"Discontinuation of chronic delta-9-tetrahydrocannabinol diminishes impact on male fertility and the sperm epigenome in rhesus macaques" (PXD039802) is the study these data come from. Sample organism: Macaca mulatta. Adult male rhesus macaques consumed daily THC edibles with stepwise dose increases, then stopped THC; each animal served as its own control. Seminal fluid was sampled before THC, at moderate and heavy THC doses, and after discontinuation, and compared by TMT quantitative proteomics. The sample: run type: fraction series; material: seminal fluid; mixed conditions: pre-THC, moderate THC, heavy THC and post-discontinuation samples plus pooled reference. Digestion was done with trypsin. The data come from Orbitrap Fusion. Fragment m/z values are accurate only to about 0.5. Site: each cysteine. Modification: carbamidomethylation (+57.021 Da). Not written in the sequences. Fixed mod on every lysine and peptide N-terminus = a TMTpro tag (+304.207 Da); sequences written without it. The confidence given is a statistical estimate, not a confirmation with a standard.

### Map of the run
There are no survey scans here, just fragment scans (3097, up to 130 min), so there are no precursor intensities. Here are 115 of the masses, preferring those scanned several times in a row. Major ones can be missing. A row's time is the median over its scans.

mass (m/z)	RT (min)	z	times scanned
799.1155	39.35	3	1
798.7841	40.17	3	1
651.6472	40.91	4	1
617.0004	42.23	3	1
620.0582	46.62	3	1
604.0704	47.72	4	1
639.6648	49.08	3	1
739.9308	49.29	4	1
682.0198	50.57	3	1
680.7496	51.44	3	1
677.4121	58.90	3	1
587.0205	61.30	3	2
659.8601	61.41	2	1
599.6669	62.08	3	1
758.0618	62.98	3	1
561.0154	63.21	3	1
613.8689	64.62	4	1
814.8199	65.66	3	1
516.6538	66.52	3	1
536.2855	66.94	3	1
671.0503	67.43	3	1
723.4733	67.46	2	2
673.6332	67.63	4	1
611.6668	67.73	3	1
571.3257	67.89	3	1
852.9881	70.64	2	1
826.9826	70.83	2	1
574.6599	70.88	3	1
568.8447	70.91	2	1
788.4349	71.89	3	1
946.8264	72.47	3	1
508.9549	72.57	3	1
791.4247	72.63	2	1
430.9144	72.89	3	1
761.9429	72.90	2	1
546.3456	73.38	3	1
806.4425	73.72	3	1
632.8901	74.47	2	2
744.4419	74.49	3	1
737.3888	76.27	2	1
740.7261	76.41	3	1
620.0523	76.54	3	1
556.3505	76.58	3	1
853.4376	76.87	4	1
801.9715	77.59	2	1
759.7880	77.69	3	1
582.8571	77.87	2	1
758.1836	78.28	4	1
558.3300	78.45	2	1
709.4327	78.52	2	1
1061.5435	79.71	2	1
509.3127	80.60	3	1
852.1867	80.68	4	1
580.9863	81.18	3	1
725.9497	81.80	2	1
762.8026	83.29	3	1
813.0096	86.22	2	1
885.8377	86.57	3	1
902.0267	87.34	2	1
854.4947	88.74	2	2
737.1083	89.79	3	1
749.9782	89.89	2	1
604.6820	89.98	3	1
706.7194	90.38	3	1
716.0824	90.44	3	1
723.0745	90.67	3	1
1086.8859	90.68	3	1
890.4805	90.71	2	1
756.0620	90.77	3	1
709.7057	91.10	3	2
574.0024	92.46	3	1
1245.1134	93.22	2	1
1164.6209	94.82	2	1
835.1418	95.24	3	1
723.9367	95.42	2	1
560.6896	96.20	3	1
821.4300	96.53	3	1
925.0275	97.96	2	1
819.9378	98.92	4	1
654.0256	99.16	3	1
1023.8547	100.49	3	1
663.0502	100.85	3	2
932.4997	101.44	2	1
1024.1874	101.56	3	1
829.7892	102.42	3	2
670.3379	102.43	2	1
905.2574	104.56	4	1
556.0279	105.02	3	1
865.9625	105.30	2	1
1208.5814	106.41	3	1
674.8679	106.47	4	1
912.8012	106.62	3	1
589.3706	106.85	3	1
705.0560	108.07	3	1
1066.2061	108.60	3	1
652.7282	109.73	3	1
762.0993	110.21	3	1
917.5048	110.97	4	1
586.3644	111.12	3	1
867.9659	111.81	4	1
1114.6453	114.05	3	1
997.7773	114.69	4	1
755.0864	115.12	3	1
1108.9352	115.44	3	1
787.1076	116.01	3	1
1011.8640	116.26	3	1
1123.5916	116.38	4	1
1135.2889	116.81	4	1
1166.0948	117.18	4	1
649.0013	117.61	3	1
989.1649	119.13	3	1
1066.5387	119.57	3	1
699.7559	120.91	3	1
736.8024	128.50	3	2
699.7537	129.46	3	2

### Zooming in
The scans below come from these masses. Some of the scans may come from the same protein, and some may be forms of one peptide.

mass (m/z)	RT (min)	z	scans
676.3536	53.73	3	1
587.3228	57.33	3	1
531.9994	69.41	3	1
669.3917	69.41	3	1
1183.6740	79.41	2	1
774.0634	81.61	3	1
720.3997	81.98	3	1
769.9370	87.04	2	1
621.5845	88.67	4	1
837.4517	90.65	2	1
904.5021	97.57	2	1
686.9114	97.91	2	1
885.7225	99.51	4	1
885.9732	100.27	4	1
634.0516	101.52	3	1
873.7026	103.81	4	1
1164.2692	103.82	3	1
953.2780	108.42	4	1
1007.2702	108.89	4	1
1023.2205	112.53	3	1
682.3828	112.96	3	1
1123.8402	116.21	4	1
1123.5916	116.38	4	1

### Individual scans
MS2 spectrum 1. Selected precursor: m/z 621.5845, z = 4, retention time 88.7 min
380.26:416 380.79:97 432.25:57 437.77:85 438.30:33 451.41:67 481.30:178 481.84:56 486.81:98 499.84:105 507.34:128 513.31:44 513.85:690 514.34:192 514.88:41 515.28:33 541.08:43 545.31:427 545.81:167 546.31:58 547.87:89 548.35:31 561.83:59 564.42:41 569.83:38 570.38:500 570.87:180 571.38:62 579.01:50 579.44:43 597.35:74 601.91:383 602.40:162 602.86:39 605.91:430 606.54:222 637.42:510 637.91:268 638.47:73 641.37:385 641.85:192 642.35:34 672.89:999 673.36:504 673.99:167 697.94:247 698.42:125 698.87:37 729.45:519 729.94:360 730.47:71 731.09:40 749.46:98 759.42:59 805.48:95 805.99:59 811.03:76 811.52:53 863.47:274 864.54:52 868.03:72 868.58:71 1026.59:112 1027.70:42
Best hit: MALENYLAALQSDPPRPHR - high, 99%
From: Amyloid beta precursor like protein 2 (APLP2, F7FJ69)
Fragment assignments:
ion	m/z
y6	759.42
y6 2+	380.26
y7 2+	437.77
y9 2+	545.31
y10 2+	601.91
y11 2+	637.42
y12 2+	672.89
y13 2+	729.45
y13 3+	486.81
y14 2+	811.03
y15 2+	868.03
b2	507.34
b4	749.46
b5	863.47
b6	1026.59
b9 2+	641.37
b10 2+	697.94
b12 2+	805.48
y4-NH3	548.35
b5 isotope	864.54
b6 isotope	1027.70

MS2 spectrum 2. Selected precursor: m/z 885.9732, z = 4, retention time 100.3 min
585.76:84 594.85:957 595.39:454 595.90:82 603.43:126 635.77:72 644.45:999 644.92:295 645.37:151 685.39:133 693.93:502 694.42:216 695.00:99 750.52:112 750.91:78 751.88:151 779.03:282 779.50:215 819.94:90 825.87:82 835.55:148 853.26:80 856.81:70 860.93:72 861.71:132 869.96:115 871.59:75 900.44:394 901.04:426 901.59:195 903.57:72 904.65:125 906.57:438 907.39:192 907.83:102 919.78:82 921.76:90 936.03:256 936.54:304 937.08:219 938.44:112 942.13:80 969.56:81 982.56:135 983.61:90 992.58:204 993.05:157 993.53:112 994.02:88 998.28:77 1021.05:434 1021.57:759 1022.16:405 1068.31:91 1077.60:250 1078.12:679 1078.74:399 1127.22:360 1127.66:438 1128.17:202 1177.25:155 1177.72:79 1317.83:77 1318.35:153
Best hit: GIQTSDPNAVVIGLAPEHFHYQILNQAFR selected as M+1 - medium, 70%; GIQTSDPNAVVIGLAPEHFHYQ(+0.98)ILNQAFR - very low, 5%; GIQTSDPN(+0.98)AVVIGLAPEHFHYQILNQAFR - very low, 5%
From: Haloacid dehalogenase-like hydrolase domain-containing protein 2 (HDHD2, H9EV26), if the peptide is right
Fragment assignments for the first candidate:
ion	m/z
y14 2+	900.44
y15 2+	936.03
y16 2+	992.58
y17 2+	1021.05
y18 2+	1077.60
y19 2+	1127.22
y23 2+	1317.83
b3	603.43
b6	906.57
b14 2+	835.55
b16 2+	919.78
b6 isotope	907.39

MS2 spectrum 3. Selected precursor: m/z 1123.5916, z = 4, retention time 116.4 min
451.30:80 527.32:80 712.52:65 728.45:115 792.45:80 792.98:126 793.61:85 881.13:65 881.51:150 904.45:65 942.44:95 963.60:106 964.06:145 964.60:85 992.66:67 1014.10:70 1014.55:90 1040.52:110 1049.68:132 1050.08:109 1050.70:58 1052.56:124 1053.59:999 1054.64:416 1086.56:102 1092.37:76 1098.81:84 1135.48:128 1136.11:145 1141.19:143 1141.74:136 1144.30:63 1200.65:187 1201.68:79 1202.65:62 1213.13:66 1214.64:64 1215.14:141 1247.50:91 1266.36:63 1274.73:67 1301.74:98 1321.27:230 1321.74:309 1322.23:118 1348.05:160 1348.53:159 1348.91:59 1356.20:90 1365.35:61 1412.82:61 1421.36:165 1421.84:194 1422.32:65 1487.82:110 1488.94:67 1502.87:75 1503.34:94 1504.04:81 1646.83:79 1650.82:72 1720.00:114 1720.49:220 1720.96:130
Best hit: VIKDFMIQGGDITAGDGTGGVSIYGETFPDENFK - fairly high, 90%
From: Peptidyl-prolyl cis-trans isomerase (PPIC, F7BC33)
Fragment assignments:
ion	m/z
y1	451.30
y3	712.52
y6	1053.59
y6 2+	527.32
y7	1200.65
y8	1301.74
y10	1487.82
y11	1650.82
b7 2+	728.45
b8 2+	792.45
b12 2+	963.60
b13 2+	1014.55
b14 2+	1049.68
b16 2+	1136.11
b18 2+	1215.14
b21 2+	1321.27
b23 2+	1421.36
b24 2+	1502.87
b27 2+	1646.83
b28 2+	1720.00
y22-H2O 2+	1274.73
b22-NH3 2+ or b22-H2O 2+	1356.20
y6 isotope	1054.64
y7 isotope	1201.68
y10 isotope	1488.94

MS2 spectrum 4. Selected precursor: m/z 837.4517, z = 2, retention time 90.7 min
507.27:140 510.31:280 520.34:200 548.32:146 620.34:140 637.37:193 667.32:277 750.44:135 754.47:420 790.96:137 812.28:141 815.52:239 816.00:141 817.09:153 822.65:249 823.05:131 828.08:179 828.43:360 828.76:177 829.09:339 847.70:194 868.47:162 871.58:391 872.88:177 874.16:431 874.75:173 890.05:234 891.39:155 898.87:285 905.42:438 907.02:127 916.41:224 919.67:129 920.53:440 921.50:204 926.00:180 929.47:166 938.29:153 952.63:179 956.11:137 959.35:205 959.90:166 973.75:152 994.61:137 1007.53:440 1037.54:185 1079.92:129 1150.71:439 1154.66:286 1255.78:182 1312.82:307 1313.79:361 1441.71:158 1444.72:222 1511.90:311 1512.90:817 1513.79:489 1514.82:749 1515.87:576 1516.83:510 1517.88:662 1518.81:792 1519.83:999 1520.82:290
Best hit: GGTFSPSVLYWR - high, 99%
From: Pentraxin family member (CRP, F7DHQ1)
Fragment assignments:
ion	m/z
y4	637.37
y7	920.53
y8	1007.53
y9	1154.66
y10	1255.78
y11	1312.82
b3	520.34
b4	667.32
b5	754.47
b8	1037.54
b9	1150.71
b10	1313.79
y3-NH3	507.27
y4-NH3	620.34
parent-H2O 2+	828.43
y7 isotope	921.50

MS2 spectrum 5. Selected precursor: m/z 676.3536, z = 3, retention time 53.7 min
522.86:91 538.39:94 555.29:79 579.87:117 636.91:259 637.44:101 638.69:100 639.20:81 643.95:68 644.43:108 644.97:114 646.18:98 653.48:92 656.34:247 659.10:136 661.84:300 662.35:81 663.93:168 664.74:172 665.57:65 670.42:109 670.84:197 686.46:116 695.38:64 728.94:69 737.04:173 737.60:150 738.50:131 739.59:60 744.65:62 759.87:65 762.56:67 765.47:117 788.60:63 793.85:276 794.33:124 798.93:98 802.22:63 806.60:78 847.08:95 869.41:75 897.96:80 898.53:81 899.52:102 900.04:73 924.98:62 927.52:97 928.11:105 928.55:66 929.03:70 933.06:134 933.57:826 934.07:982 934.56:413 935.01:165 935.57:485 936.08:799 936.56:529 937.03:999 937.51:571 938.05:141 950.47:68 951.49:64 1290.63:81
Best hit: KCFNNVTGYCR - high, 99%
From: Beta-defensin (EGK_02552, A0A8J8XVF9)
Fragment assignments:
ion	m/z
y4	555.29
y5	656.34
y7	869.41
y10	1290.63
b1	737.60
b3 2+	522.86
b4 2+	579.87
b6 2+	686.46
b7 2+	737.04
b8 2+	765.47
b9 2+	847.08
b5 2+ or y10-H2O 2+	636.91
parent-H2O 3+	670.42

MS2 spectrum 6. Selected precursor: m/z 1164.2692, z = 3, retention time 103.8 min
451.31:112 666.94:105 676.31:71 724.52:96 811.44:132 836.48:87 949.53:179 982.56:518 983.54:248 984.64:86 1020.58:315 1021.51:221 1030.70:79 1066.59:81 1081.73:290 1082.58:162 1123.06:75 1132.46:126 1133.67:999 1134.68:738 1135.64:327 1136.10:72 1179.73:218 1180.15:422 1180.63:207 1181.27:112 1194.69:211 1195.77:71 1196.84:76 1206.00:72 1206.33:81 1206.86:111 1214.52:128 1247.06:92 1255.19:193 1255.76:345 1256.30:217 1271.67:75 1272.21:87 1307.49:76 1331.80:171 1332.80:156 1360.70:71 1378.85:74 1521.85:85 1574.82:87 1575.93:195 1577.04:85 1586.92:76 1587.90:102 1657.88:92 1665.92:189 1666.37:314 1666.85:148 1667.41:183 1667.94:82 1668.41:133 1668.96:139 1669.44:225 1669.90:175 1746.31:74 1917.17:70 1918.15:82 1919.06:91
Best hit: NQECIALPENICGIGWHLVGNSCLK - high, 99%
From: Attractin (ATRN, F6X837)
Fragment assignments:
ion	m/z
y1	451.31
y3	724.52
y4	811.44
y6	982.56
y7	1081.73
y8	1194.69
y9	1331.80
y11	1574.82
y16 2+	1066.59
y18 2+	1179.73
y20 2+	1271.67
b3	676.31
b4	836.48
b5	949.53
b6	1020.58
b7	1133.67
b11	1586.92
b14	1917.17
b18 2+	1206.00
b19 2+	1255.19
b18-H2O 2+	1196.84
y6 isotope	983.54
b6 isotope	1021.51
y7 isotope	1082.58
b7 isotope	1134.68
y8 isotope	1195.77
y9 isotope	1332.80
b14 isotope	1918.15

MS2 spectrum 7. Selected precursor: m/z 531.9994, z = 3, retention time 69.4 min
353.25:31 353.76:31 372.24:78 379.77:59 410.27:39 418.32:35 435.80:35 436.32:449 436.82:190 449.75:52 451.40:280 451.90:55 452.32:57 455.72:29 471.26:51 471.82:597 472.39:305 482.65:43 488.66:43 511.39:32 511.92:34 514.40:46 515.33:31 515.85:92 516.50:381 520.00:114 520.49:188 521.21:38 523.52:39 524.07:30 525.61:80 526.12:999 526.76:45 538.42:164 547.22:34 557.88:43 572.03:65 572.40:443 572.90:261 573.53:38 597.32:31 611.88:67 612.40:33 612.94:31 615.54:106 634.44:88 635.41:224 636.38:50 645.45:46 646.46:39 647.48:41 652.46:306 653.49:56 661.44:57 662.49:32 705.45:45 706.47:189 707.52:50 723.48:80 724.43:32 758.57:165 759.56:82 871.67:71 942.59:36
Best hit: PSVGLIANSK - high, 99%
From: Monocarboxylate transporter 2 (SLC16A7, F7HT13)
Fragment assignments:
ion	m/z
y1	451.40
y2	538.42
y3	652.46
y4	723.48
b4	645.45
b5	758.57
b6	871.67
b6 2+	436.32
b7	942.59
b7 2+	471.82
b9 2+	572.40
y3-H2O	634.44
y3-NH3	635.41
y4-H2O	705.45
y4-NH3	706.47
b8-H2O 2+	520.00
parent-H2O 3+	526.12
y3-NH3 isotope	636.38
y3 isotope	653.49
y4-NH3 isotope	707.52
y4 isotope	724.43
b5 isotope	759.56

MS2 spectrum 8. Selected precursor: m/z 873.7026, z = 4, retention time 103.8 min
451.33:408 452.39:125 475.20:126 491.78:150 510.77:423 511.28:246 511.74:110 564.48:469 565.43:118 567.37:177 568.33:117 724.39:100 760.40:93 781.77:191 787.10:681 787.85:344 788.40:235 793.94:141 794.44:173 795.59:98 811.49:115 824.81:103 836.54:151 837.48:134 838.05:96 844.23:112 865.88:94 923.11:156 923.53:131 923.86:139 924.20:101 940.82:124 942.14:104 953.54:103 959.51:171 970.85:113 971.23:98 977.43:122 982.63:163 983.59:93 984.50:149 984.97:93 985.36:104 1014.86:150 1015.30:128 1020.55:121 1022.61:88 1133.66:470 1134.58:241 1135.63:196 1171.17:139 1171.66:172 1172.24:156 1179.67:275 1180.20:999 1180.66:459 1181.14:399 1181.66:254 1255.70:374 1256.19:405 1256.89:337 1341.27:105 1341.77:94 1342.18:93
Compared with scan 6, this peptide measures about 1.00 Da heavier. Recurring here: scan 6's b4, b6, b7, y1, y3, y4, y6 and y18 2+.
Best hit: NQECIALPEN(+0.98)ICGIGWHLVGNSCLK - low, 55%
From: Attractin (ATRN, F6X837), if the peptide is right
Fragment assignments:
ion	m/z
y1	451.33
y2	564.48
y3	724.39
y4	811.49
y6	982.63
y18 2+	1180.20
y18 3+	787.10
b4	836.54
b6	1020.55
b7	1133.66
b14 2+	959.51
b19 2+	1255.70
b21 2+	1341.27
y1 isotope	452.39
y2 isotope	565.43
y6 isotope	983.59
b7 isotope	1134.58

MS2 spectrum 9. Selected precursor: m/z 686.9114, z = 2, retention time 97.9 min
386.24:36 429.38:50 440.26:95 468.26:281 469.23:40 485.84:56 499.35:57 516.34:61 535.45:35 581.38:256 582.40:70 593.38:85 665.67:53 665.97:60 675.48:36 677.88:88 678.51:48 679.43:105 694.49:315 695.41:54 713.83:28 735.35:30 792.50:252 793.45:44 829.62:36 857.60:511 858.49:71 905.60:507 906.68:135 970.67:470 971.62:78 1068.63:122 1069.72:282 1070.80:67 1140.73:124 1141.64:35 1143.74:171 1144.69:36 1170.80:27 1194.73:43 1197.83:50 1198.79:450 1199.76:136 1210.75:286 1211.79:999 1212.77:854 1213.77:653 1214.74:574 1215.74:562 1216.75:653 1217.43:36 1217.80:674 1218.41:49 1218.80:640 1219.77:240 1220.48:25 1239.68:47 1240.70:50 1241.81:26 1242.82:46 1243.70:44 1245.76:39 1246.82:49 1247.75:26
Best hit: YILYLVER - high, 99%
From: Ephrin-A1 (EFNA1, A0A5F8AJF3)
Fragment assignments:
ion	m/z
y4	516.34
y5	679.43
y6	792.50
y7	905.60
b1	468.26
b2	581.38
b3	694.49
b4	857.60
b5	970.67
b6	1069.72
b7	1198.79
y3-NH3	386.24
y4-NH3	499.35
a1	440.26
a7	1170.80
parent-H2O 2+	677.88
b1 isotope	469.23
b2 isotope	582.40
b3 isotope	695.41
y6 isotope	793.45
b4 isotope	858.49
y7 isotope	906.68
b5 isotope	971.62
b6 isotope	1070.80
b7 isotope	1199.76

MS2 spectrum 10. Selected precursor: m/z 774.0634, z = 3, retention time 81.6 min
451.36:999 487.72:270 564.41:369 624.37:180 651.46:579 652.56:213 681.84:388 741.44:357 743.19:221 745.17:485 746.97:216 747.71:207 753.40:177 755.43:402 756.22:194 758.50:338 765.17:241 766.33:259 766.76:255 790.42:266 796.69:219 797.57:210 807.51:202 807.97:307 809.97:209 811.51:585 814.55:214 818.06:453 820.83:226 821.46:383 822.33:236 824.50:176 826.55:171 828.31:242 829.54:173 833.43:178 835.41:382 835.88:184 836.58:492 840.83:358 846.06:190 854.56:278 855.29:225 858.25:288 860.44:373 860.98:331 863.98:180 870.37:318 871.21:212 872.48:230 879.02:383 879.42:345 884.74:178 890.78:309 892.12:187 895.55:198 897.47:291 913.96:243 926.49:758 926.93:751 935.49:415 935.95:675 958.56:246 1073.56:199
Best hit: HLSTCALCDFCSLK - high, 99%
From: Acrosin-binding protein (EGK_03281, A0A8J8Y1G7)
Fragment assignments:
ion	m/z
y1	451.36
y2	564.41
y3	651.46
y4	811.51
y5	958.56
y6	1073.56
b9 2+	681.84
b10 2+	755.43
b11 2+	835.41
b12 2+	879.02
b13 2+	935.49
b11-H2O 2+	826.55
b8 2+ or b3-H2O	624.37
y3 isotope	652.56

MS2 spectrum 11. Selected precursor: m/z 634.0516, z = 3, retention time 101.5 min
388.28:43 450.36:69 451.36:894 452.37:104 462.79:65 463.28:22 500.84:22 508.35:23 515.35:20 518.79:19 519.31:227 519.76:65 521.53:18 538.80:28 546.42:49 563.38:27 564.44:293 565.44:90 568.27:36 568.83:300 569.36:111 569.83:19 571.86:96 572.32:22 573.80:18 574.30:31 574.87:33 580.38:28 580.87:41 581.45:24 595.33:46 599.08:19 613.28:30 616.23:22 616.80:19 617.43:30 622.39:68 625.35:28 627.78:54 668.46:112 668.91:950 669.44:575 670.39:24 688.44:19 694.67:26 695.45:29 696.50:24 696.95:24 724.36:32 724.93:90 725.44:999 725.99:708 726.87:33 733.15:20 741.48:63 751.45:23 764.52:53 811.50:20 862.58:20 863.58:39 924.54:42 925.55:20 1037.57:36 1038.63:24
Best hit: GATYNIIVEALK - high, 99%
From: Fibronectin (FN1, G7N8U7)
Fragment assignments:
ion	m/z
y1	451.36
y2	564.44
y4	764.52
y5	863.58
b6	924.54
b7	1037.57
b7 2+	519.31
b8 2+	568.83
b10 2+	668.91
b11 2+	725.44
y2-H2O	546.42
y1 isotope	452.37
y2 isotope	565.44
b6 isotope	925.55
b7 isotope	1038.63

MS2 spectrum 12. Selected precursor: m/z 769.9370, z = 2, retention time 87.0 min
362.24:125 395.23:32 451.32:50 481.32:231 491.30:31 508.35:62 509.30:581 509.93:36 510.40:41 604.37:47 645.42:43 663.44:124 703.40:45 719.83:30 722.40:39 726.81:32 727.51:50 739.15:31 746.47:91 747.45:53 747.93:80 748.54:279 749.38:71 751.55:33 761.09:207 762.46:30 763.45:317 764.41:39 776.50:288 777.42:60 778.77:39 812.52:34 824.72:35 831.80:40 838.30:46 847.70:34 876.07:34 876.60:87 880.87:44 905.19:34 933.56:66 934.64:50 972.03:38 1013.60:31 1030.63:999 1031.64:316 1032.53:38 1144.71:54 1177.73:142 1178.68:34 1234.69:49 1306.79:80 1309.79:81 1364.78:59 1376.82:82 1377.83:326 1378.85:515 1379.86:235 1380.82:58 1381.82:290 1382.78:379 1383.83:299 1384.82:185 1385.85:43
Best hit: GFPGLPGTLGYR - high, 99%
From: Collagen type IV alpha 3 chain (COL4A3, A0A5F8A8G3)
Fragment assignments:
ion	m/z
y3	395.23
y4	508.35
y7	763.45
y8	876.60
y9	933.56
y10	1030.63
y11	1177.73
b1	362.24
b2	509.30
b4	663.44
b5	776.50
b9	1144.71
b11	1364.78
y7-NH3	746.47
b4-H2O	645.42
a2	481.32
a5	748.54
parent-H2O 2+	761.09
y7-NH3 isotope	747.45
y7 isotope	764.41
b5 isotope	777.42
y9 isotope	934.64
y11 isotope	1178.68

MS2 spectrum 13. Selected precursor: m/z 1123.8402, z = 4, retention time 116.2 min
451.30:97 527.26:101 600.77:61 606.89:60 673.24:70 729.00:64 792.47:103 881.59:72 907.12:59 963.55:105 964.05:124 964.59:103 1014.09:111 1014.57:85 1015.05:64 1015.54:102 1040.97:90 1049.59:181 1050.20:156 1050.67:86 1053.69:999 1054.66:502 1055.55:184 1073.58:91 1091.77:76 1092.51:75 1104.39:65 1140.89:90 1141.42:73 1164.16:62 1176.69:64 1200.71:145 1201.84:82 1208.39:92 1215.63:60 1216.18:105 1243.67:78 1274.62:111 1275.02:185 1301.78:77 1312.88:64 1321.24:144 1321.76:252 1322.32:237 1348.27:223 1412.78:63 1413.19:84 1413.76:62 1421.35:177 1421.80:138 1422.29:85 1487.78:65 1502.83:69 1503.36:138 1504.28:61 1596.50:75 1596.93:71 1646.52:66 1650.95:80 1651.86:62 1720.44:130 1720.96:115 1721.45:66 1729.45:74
Best hit: VIKDFMIQGGDITAGDGTGGVSIYGETFPDENFK selected as M+1 - medium, 80%
From: Peptidyl-prolyl cis-trans isomerase (PPIC, F7BC33), if the peptide is right
Fragment assignments:
ion	m/z
y1	451.30
y6	1053.69
y6 2+	527.26
y7	1200.71
y7 2+	600.77
y8	1301.78
y10	1487.78
y11	1650.95
b8 2+	792.47
b11 2+	907.12
b12 2+	964.05
b13 2+	1014.09
b14 2+	1049.59
b17 2+	1164.16
b21 2+	1321.24
b23 2+	1421.35
b24 2+	1502.83
b27 2+	1646.52
y22-H2O 2+	1274.62
y6 isotope	1054.66
y7 isotope	1201.84
y11 isotope	1651.86

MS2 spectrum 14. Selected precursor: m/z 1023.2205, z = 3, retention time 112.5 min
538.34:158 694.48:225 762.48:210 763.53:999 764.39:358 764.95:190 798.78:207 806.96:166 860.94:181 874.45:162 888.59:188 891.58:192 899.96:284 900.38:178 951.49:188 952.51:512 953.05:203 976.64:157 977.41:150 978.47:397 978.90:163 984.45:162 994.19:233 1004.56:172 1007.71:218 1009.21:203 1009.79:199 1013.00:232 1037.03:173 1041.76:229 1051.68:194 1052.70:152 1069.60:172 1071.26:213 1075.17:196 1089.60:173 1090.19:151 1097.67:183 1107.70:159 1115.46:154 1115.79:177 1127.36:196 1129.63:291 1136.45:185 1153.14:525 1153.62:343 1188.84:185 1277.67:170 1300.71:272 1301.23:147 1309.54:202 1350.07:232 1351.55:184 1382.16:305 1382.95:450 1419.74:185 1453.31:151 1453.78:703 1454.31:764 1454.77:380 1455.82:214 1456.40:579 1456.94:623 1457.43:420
Best hit: YILYLVEREEYQLCQPQSK - high, 99%
From: Ephrin-A1 (EFNA1, A0A5F8AJF3)
Fragment assignments:
ion	m/z
y2	538.34
y4	763.53
y5	891.58
y6	1051.68
b3	694.48
b6	1069.60
b10 2+	806.96
b11 2+	888.59
b12 2+	952.51
b13 2+	1009.21
b15 2+	1153.14
b18 2+	1309.54
y4 isotope	764.39
y6 isotope	1052.70

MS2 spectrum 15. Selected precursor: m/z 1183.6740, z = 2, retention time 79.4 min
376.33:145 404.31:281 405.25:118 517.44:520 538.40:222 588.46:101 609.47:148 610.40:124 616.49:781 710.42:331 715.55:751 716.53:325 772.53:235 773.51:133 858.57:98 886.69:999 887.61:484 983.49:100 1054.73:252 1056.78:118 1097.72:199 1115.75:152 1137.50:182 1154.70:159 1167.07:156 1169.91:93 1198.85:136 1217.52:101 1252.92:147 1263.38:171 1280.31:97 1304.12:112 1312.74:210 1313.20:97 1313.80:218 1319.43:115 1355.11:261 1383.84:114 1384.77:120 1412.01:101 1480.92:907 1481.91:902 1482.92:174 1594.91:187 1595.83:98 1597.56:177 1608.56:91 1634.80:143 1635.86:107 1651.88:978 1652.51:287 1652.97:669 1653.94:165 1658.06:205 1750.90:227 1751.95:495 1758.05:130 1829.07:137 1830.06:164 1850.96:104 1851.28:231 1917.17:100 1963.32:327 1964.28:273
Best hit: VIVVGNPANTNCLTASK - high, 99%
From: Malate dehydrogenase (MDH1, A0A1D5R251)
Fragment assignments:
ion	m/z
y2	538.40
y3	609.47
y4	710.42
y7	1097.72
y9	1312.74
y11	1480.92
y12	1594.91
y13	1651.88
y14	1750.90
y16	1963.32
b1	404.31
b2	517.44
b3	616.49
b4	715.55
b5	772.53
b6	886.69
b8	1054.73
b14	1758.05
b15	1829.07
y13-NH3	1634.80
a1	376.33
a3	588.46
a6	858.57
y6 or b7	983.49
b11 or y10	1383.84
b4 isotope	716.53
b5 isotope	773.51
b6 isotope	887.61
y11 isotope	1481.91
y12 isotope	1595.83
y13-NH3 isotope	1635.86
b15 isotope	1830.06
y16 isotope	1964.28

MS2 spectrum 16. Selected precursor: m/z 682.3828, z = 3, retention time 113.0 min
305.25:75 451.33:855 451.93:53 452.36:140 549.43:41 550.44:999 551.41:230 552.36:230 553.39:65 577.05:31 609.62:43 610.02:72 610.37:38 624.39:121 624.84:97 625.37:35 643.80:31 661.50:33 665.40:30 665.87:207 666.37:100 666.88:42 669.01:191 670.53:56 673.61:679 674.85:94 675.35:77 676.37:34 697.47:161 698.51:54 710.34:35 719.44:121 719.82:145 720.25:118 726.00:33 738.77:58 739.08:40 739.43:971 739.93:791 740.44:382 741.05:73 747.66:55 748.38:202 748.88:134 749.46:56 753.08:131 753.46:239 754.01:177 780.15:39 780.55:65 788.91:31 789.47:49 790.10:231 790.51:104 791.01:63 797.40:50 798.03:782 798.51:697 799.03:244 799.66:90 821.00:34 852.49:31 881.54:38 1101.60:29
Best hit: GTVFFDEFTFVK - fairly high, 90%
From: Pantetheinase (EGK_15340, G7MQC4)
Fragment assignments:
ion	m/z
y1	451.33
y2	550.44
y3	697.47
y4	798.51
y8 2+	669.01
b8 2+	624.39
b10 2+	748.38
b11 2+	798.03
y4-H2O	780.55
b9-H2O 2+	665.87
b10-H2O 2+	739.43
b11-H2O 2+	788.91
y2 isotope	551.41
y3 isotope	698.51

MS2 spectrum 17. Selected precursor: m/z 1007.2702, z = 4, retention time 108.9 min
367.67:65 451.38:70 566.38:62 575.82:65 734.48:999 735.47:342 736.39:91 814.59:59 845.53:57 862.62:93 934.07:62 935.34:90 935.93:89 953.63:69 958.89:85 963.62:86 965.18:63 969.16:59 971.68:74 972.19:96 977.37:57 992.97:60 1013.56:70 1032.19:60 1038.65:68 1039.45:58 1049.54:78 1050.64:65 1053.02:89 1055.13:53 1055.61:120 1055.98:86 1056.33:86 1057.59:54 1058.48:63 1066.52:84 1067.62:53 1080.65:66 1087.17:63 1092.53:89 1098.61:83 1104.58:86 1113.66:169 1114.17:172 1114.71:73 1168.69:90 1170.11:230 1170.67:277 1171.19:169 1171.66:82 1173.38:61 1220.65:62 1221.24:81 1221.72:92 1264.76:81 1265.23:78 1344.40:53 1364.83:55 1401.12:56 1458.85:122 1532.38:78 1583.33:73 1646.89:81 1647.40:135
Best hit: QYVEGSSIPVPTHYYSIITSCLDFTQPADK selected as M+1 - medium, 65%; Q(+0.98)YVEGSSIPVPTHYYSIITSCLDFTQPADK - very low, 30%
Deamidation and a 13C precursor both add about 1 Da.
From: Autotaxin (ENPP2, F6YGP1)
Fragment assignments for the first candidate:
ion	m/z
y1	451.38
y2	566.38
y4	734.48
y5	862.62
y6	963.62
b7	1055.61
b8	1168.69
b10	1364.83
b15 2+	1013.56
b17 2+	1113.66
b18 2+	1170.11
b19 2+	1220.65
b21 2+	1344.40
y5-NH3	845.53
b7-NH3	1038.65
b17-H2O 2+	1104.58
y4 isotope	735.47

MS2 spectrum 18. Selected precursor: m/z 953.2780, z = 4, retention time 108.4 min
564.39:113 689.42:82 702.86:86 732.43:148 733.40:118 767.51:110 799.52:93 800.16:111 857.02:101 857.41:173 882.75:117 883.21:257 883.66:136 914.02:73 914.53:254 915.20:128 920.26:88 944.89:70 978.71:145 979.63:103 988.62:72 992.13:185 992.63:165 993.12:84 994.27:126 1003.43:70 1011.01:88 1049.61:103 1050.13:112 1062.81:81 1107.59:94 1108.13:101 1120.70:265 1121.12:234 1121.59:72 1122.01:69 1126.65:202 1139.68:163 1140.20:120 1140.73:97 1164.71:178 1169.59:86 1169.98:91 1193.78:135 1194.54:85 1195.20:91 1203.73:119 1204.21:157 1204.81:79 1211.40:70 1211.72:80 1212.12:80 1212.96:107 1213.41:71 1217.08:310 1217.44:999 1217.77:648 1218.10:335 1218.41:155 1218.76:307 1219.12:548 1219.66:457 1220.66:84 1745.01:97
Best hit: EVGVYEALKDDSWLKGEFVTTVQQR - high, 99%
From: Malate dehydrogenase (MDH1, A0A1D5R251)
Fragment assignments:
ion	m/z
y6	732.43
y8	978.71
y10	1164.71
y14 2+	992.13
y15 2+	1049.61
y17 3+	882.75
y24 3+	1126.65
b4	689.42
b10 2+	857.41
b17 3+	944.89
b18 3+	994.27
b24 3+	1212.96
b11 2+ or y18-H2O 3+	914.53
y9 or b14 2+	1107.59
y8 isotope	979.63

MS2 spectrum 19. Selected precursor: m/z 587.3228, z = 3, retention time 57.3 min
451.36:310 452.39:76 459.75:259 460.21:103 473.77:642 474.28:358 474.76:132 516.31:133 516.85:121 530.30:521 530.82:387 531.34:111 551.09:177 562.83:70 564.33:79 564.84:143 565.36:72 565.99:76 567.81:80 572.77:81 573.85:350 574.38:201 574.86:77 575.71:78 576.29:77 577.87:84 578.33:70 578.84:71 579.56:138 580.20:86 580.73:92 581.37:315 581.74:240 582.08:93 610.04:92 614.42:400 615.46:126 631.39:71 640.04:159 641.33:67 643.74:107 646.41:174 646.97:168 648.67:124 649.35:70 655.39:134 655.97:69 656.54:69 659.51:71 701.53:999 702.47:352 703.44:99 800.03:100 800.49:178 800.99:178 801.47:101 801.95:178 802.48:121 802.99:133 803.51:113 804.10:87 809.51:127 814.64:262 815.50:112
Best hit: ALCCHLSYK - high, 98%
From: Pantetheinase (EGK_15340, G7MQC4)
Fragment assignments:
ion	m/z
y1	451.36
y2	614.42
y3	701.53
y4	814.64
b3	649.35
b4	809.51
b5 2+	473.77
b6 2+	530.30
b7 2+	573.85
b8 2+	655.39
b3-H2O	631.39
parent-H2O 3+	581.37
y1 isotope	452.39
y2 isotope	615.46
y3 isotope	702.47
y4 isotope	815.50

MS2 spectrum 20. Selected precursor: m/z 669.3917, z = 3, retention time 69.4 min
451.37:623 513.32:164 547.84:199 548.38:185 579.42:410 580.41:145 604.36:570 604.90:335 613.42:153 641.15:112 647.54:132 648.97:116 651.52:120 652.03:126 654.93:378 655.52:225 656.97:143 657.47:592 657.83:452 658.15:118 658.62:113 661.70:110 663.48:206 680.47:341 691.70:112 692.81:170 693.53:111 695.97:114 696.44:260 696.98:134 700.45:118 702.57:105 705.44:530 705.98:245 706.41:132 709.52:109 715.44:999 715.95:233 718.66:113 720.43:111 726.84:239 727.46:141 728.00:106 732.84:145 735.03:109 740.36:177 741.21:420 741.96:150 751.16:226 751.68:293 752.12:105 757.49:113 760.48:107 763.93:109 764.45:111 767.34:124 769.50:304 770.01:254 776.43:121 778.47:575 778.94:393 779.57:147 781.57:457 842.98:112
Best hit: N(+0.98)HNAVLASLTTQK - low, 60%; NHN(+0.98)AVLASLTTQK - very low, 30%
Too few site-determining ions to place the modification firmly.
From: Attractin (ATRN, F6X837)
Fragment assignments for the first candidate:
ion	m/z
y1	451.37
y2	579.42
y3	680.47
y4	781.57
b7 2+	513.32
b9 2+	613.42
b12 2+	778.47
y2 isotope	580.41

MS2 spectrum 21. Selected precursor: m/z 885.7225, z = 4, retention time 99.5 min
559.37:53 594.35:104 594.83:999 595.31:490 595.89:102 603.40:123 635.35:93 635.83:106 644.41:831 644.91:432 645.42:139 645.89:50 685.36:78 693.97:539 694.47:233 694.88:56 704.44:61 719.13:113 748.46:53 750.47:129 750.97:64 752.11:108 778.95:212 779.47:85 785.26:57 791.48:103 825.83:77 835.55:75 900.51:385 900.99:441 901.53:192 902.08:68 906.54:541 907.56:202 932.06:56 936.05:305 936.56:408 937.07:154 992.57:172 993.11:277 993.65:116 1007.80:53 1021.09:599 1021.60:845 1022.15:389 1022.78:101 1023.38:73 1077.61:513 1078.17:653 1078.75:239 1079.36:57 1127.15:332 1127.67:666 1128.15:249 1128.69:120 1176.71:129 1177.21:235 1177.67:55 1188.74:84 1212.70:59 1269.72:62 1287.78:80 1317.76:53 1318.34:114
Best hit: GIQTSDPNAVVIGLAPEHFHYQILNQAFR - high, 99%
From: Haloacid dehalogenase-like hydrolase domain-containing protein 2 (HDHD2, H9EV26)
Fragment assignments:
ion	m/z
y5	635.35
y6	748.46
y14 2+	900.51
y15 2+	936.05
y16 2+	992.57
y17 2+	1021.09
y18 2+	1077.61
y19 2+	1127.15
y19 3+	752.11
y20 2+	1176.71
y23 2+	1317.76
b3	603.40
b4	704.44
b5	791.48
b6	906.54
b9	1188.74
b10	1287.78
b14 2+	835.55
y11 2+ or y18 3+	719.13
b6 isotope	907.56

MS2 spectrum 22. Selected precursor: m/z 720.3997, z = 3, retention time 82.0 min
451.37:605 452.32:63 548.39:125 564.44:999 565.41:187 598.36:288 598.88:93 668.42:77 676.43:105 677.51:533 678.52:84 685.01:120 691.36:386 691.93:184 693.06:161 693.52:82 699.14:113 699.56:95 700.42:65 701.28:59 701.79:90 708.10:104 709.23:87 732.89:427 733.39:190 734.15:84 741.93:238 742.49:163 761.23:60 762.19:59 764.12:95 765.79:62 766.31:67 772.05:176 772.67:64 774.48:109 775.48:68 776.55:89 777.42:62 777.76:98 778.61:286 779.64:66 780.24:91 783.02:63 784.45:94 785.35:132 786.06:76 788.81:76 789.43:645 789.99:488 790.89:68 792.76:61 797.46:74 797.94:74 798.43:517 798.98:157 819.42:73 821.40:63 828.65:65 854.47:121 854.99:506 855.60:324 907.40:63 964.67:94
Best hit: YHVDTQM(+15.99)WTILK - high, 99%
From: Attractin (ATRN, F6X837)
Fragment assignments:
ion	m/z
y1	451.37
y2	564.44
y3	677.51
y4	778.61
y5	964.67
b4	819.42
b7 2+	598.36
b8 2+	691.36
b9 2+	741.93
b10 2+	798.43
b11 2+	854.99
b9-H2O 2+	732.89
b10-H2O 2+	789.43
a3	676.43
y1 isotope	452.32
y2 isotope	565.41
y3 isotope	678.52
y4 isotope	779.64

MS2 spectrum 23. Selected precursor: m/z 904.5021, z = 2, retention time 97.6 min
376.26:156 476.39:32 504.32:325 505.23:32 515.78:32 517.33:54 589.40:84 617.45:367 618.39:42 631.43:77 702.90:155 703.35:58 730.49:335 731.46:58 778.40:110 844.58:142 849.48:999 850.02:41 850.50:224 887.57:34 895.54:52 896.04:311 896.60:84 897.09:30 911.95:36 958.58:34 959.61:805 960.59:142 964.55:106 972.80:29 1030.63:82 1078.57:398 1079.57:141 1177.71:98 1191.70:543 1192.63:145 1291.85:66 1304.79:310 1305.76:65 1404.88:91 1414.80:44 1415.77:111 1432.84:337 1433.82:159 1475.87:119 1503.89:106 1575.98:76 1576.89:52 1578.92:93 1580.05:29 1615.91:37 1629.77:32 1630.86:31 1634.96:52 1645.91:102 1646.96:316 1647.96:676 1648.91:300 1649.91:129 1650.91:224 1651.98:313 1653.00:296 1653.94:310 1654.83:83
Best hit: AQIINDAFNLASAR - high, 99%
From: Aminopeptidase (ANPEP, F6VKN1)
Fragment assignments:
ion	m/z
y5	517.33
y6	631.43
y7	778.40
y8	849.48
y9	964.55
y10	1078.57
y11	1191.70
y12	1304.79
y13	1432.84
b1	376.26
b2	504.32
b3	617.45
b4	730.49
b5	844.58
b6	959.61
b7	1030.63
b8	1177.71
b9	1291.85
b10	1404.88
b11	1475.87
y13-H2O	1414.80
y13-NH3	1415.77
b13-H2O	1615.91
a2	476.39
a3	589.40
parent-H2O 2+	895.54
b2 isotope	505.23
b3 isotope	618.39
b4 isotope	731.46
b6 isotope	960.59
y10 isotope	1079.57
y11 isotope	1192.63
y12 isotope	1305.76
y13 isotope	1433.82

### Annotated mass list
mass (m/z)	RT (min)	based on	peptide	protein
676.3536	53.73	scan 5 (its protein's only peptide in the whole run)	KCFNNVTGYCR	Beta-defensin (A0A8J8XVF9) (rests on one peptide)
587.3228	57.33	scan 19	ALCCHLSYK	Pantetheinase (G7MQC4)
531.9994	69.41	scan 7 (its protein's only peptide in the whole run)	PSVGLIANSK	SLC16A7 (rests on one peptide)
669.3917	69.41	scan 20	N(+0.98)HNAVLASLTTQK (site uncertain)	ATRN
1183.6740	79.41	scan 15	VIVVGNPANTNCLTASK	MDH1
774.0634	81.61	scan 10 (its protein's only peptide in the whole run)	HLSTCALCDFCSLK	Acrosin-binding protein (A0A8J8Y1G7) (rests on one peptide)
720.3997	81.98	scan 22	YHVDTQM(+15.99)WTILK	ATRN
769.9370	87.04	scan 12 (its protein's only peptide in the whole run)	GFPGLPGTLGYR	COL4A3 (rests on one peptide)
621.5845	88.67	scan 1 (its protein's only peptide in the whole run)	MALENYLAALQSDPPRPHR	APLP2 (rests on one peptide)
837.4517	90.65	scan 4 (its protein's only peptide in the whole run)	GGTFSPSVLYWR	CRP (rests on one peptide)
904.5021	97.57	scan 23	AQIINDAFNLASAR	ANPEP
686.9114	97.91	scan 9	YILYLVER	EFNA1
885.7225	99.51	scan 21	GIQTSDPNAVVIGLAPEHFHYQILNQAFR	HDHD2
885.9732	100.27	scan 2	GIQTSDPNAVVIGLAPEHFHYQILNQAFR selected as M+1 (uncertain)	HDHD2, if the peptide is right
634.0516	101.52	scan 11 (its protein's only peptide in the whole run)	GATYNIIVEALK	FN1 (rests on one peptide)
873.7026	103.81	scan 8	NQECIALPEN(+0.98)ICGIGWHLVGNSCLK (uncertain)	ATRN, if the peptide is right
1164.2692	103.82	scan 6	NQECIALPENICGIGWHLVGNSCLK	ATRN
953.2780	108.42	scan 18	EVGVYEALKDDSWLKGEFVTTVQQR	MDH1
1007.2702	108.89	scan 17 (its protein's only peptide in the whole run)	QYVEGSSIPVPTHYYSIITSCLDFTQPADK selected as M+1 (uncertain)	ENPP2 (rests on one peptide)
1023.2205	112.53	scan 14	YILYLVEREEYQLCQPQSK	EFNA1
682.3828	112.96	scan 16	GTVFFDEFTFVK	Pantetheinase (G7MQC4)
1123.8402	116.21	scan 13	VIKDFMIQGGDITAGDGTGGVSIYGETFPDENFK selected as M+1 (uncertain)	PPIC, if the peptide is right
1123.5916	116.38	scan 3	VIKDFMIQGGDITAGDGTGGVSIYGETFPDENFK	PPIC

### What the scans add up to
- Scans 6, 20 and 22: 3 peptides of Attractin (ATRN, F6X837). These scans cover residues 538-549, 778-802 and 819-831 of its 1430 residues. Scan 8 may belong here too.
- Scans 9 and 14: 2 peptides of Ephrin-A1 (EFNA1, A0A5F8AJF3). These scans cover residues 67-85 of its 205 residues.
- Scans 15 and 18: 2 peptides of Malate dehydrogenase (MDH1, A0A1D5R251). These scans cover residues 145-161 and 225-249 of its 353 residues.
- Scans 16 and 19: 2 peptides of Pantetheinase (EGK_15340, G7MQC4). These scans cover residues 335-346 and 360-368 of its 513 residues.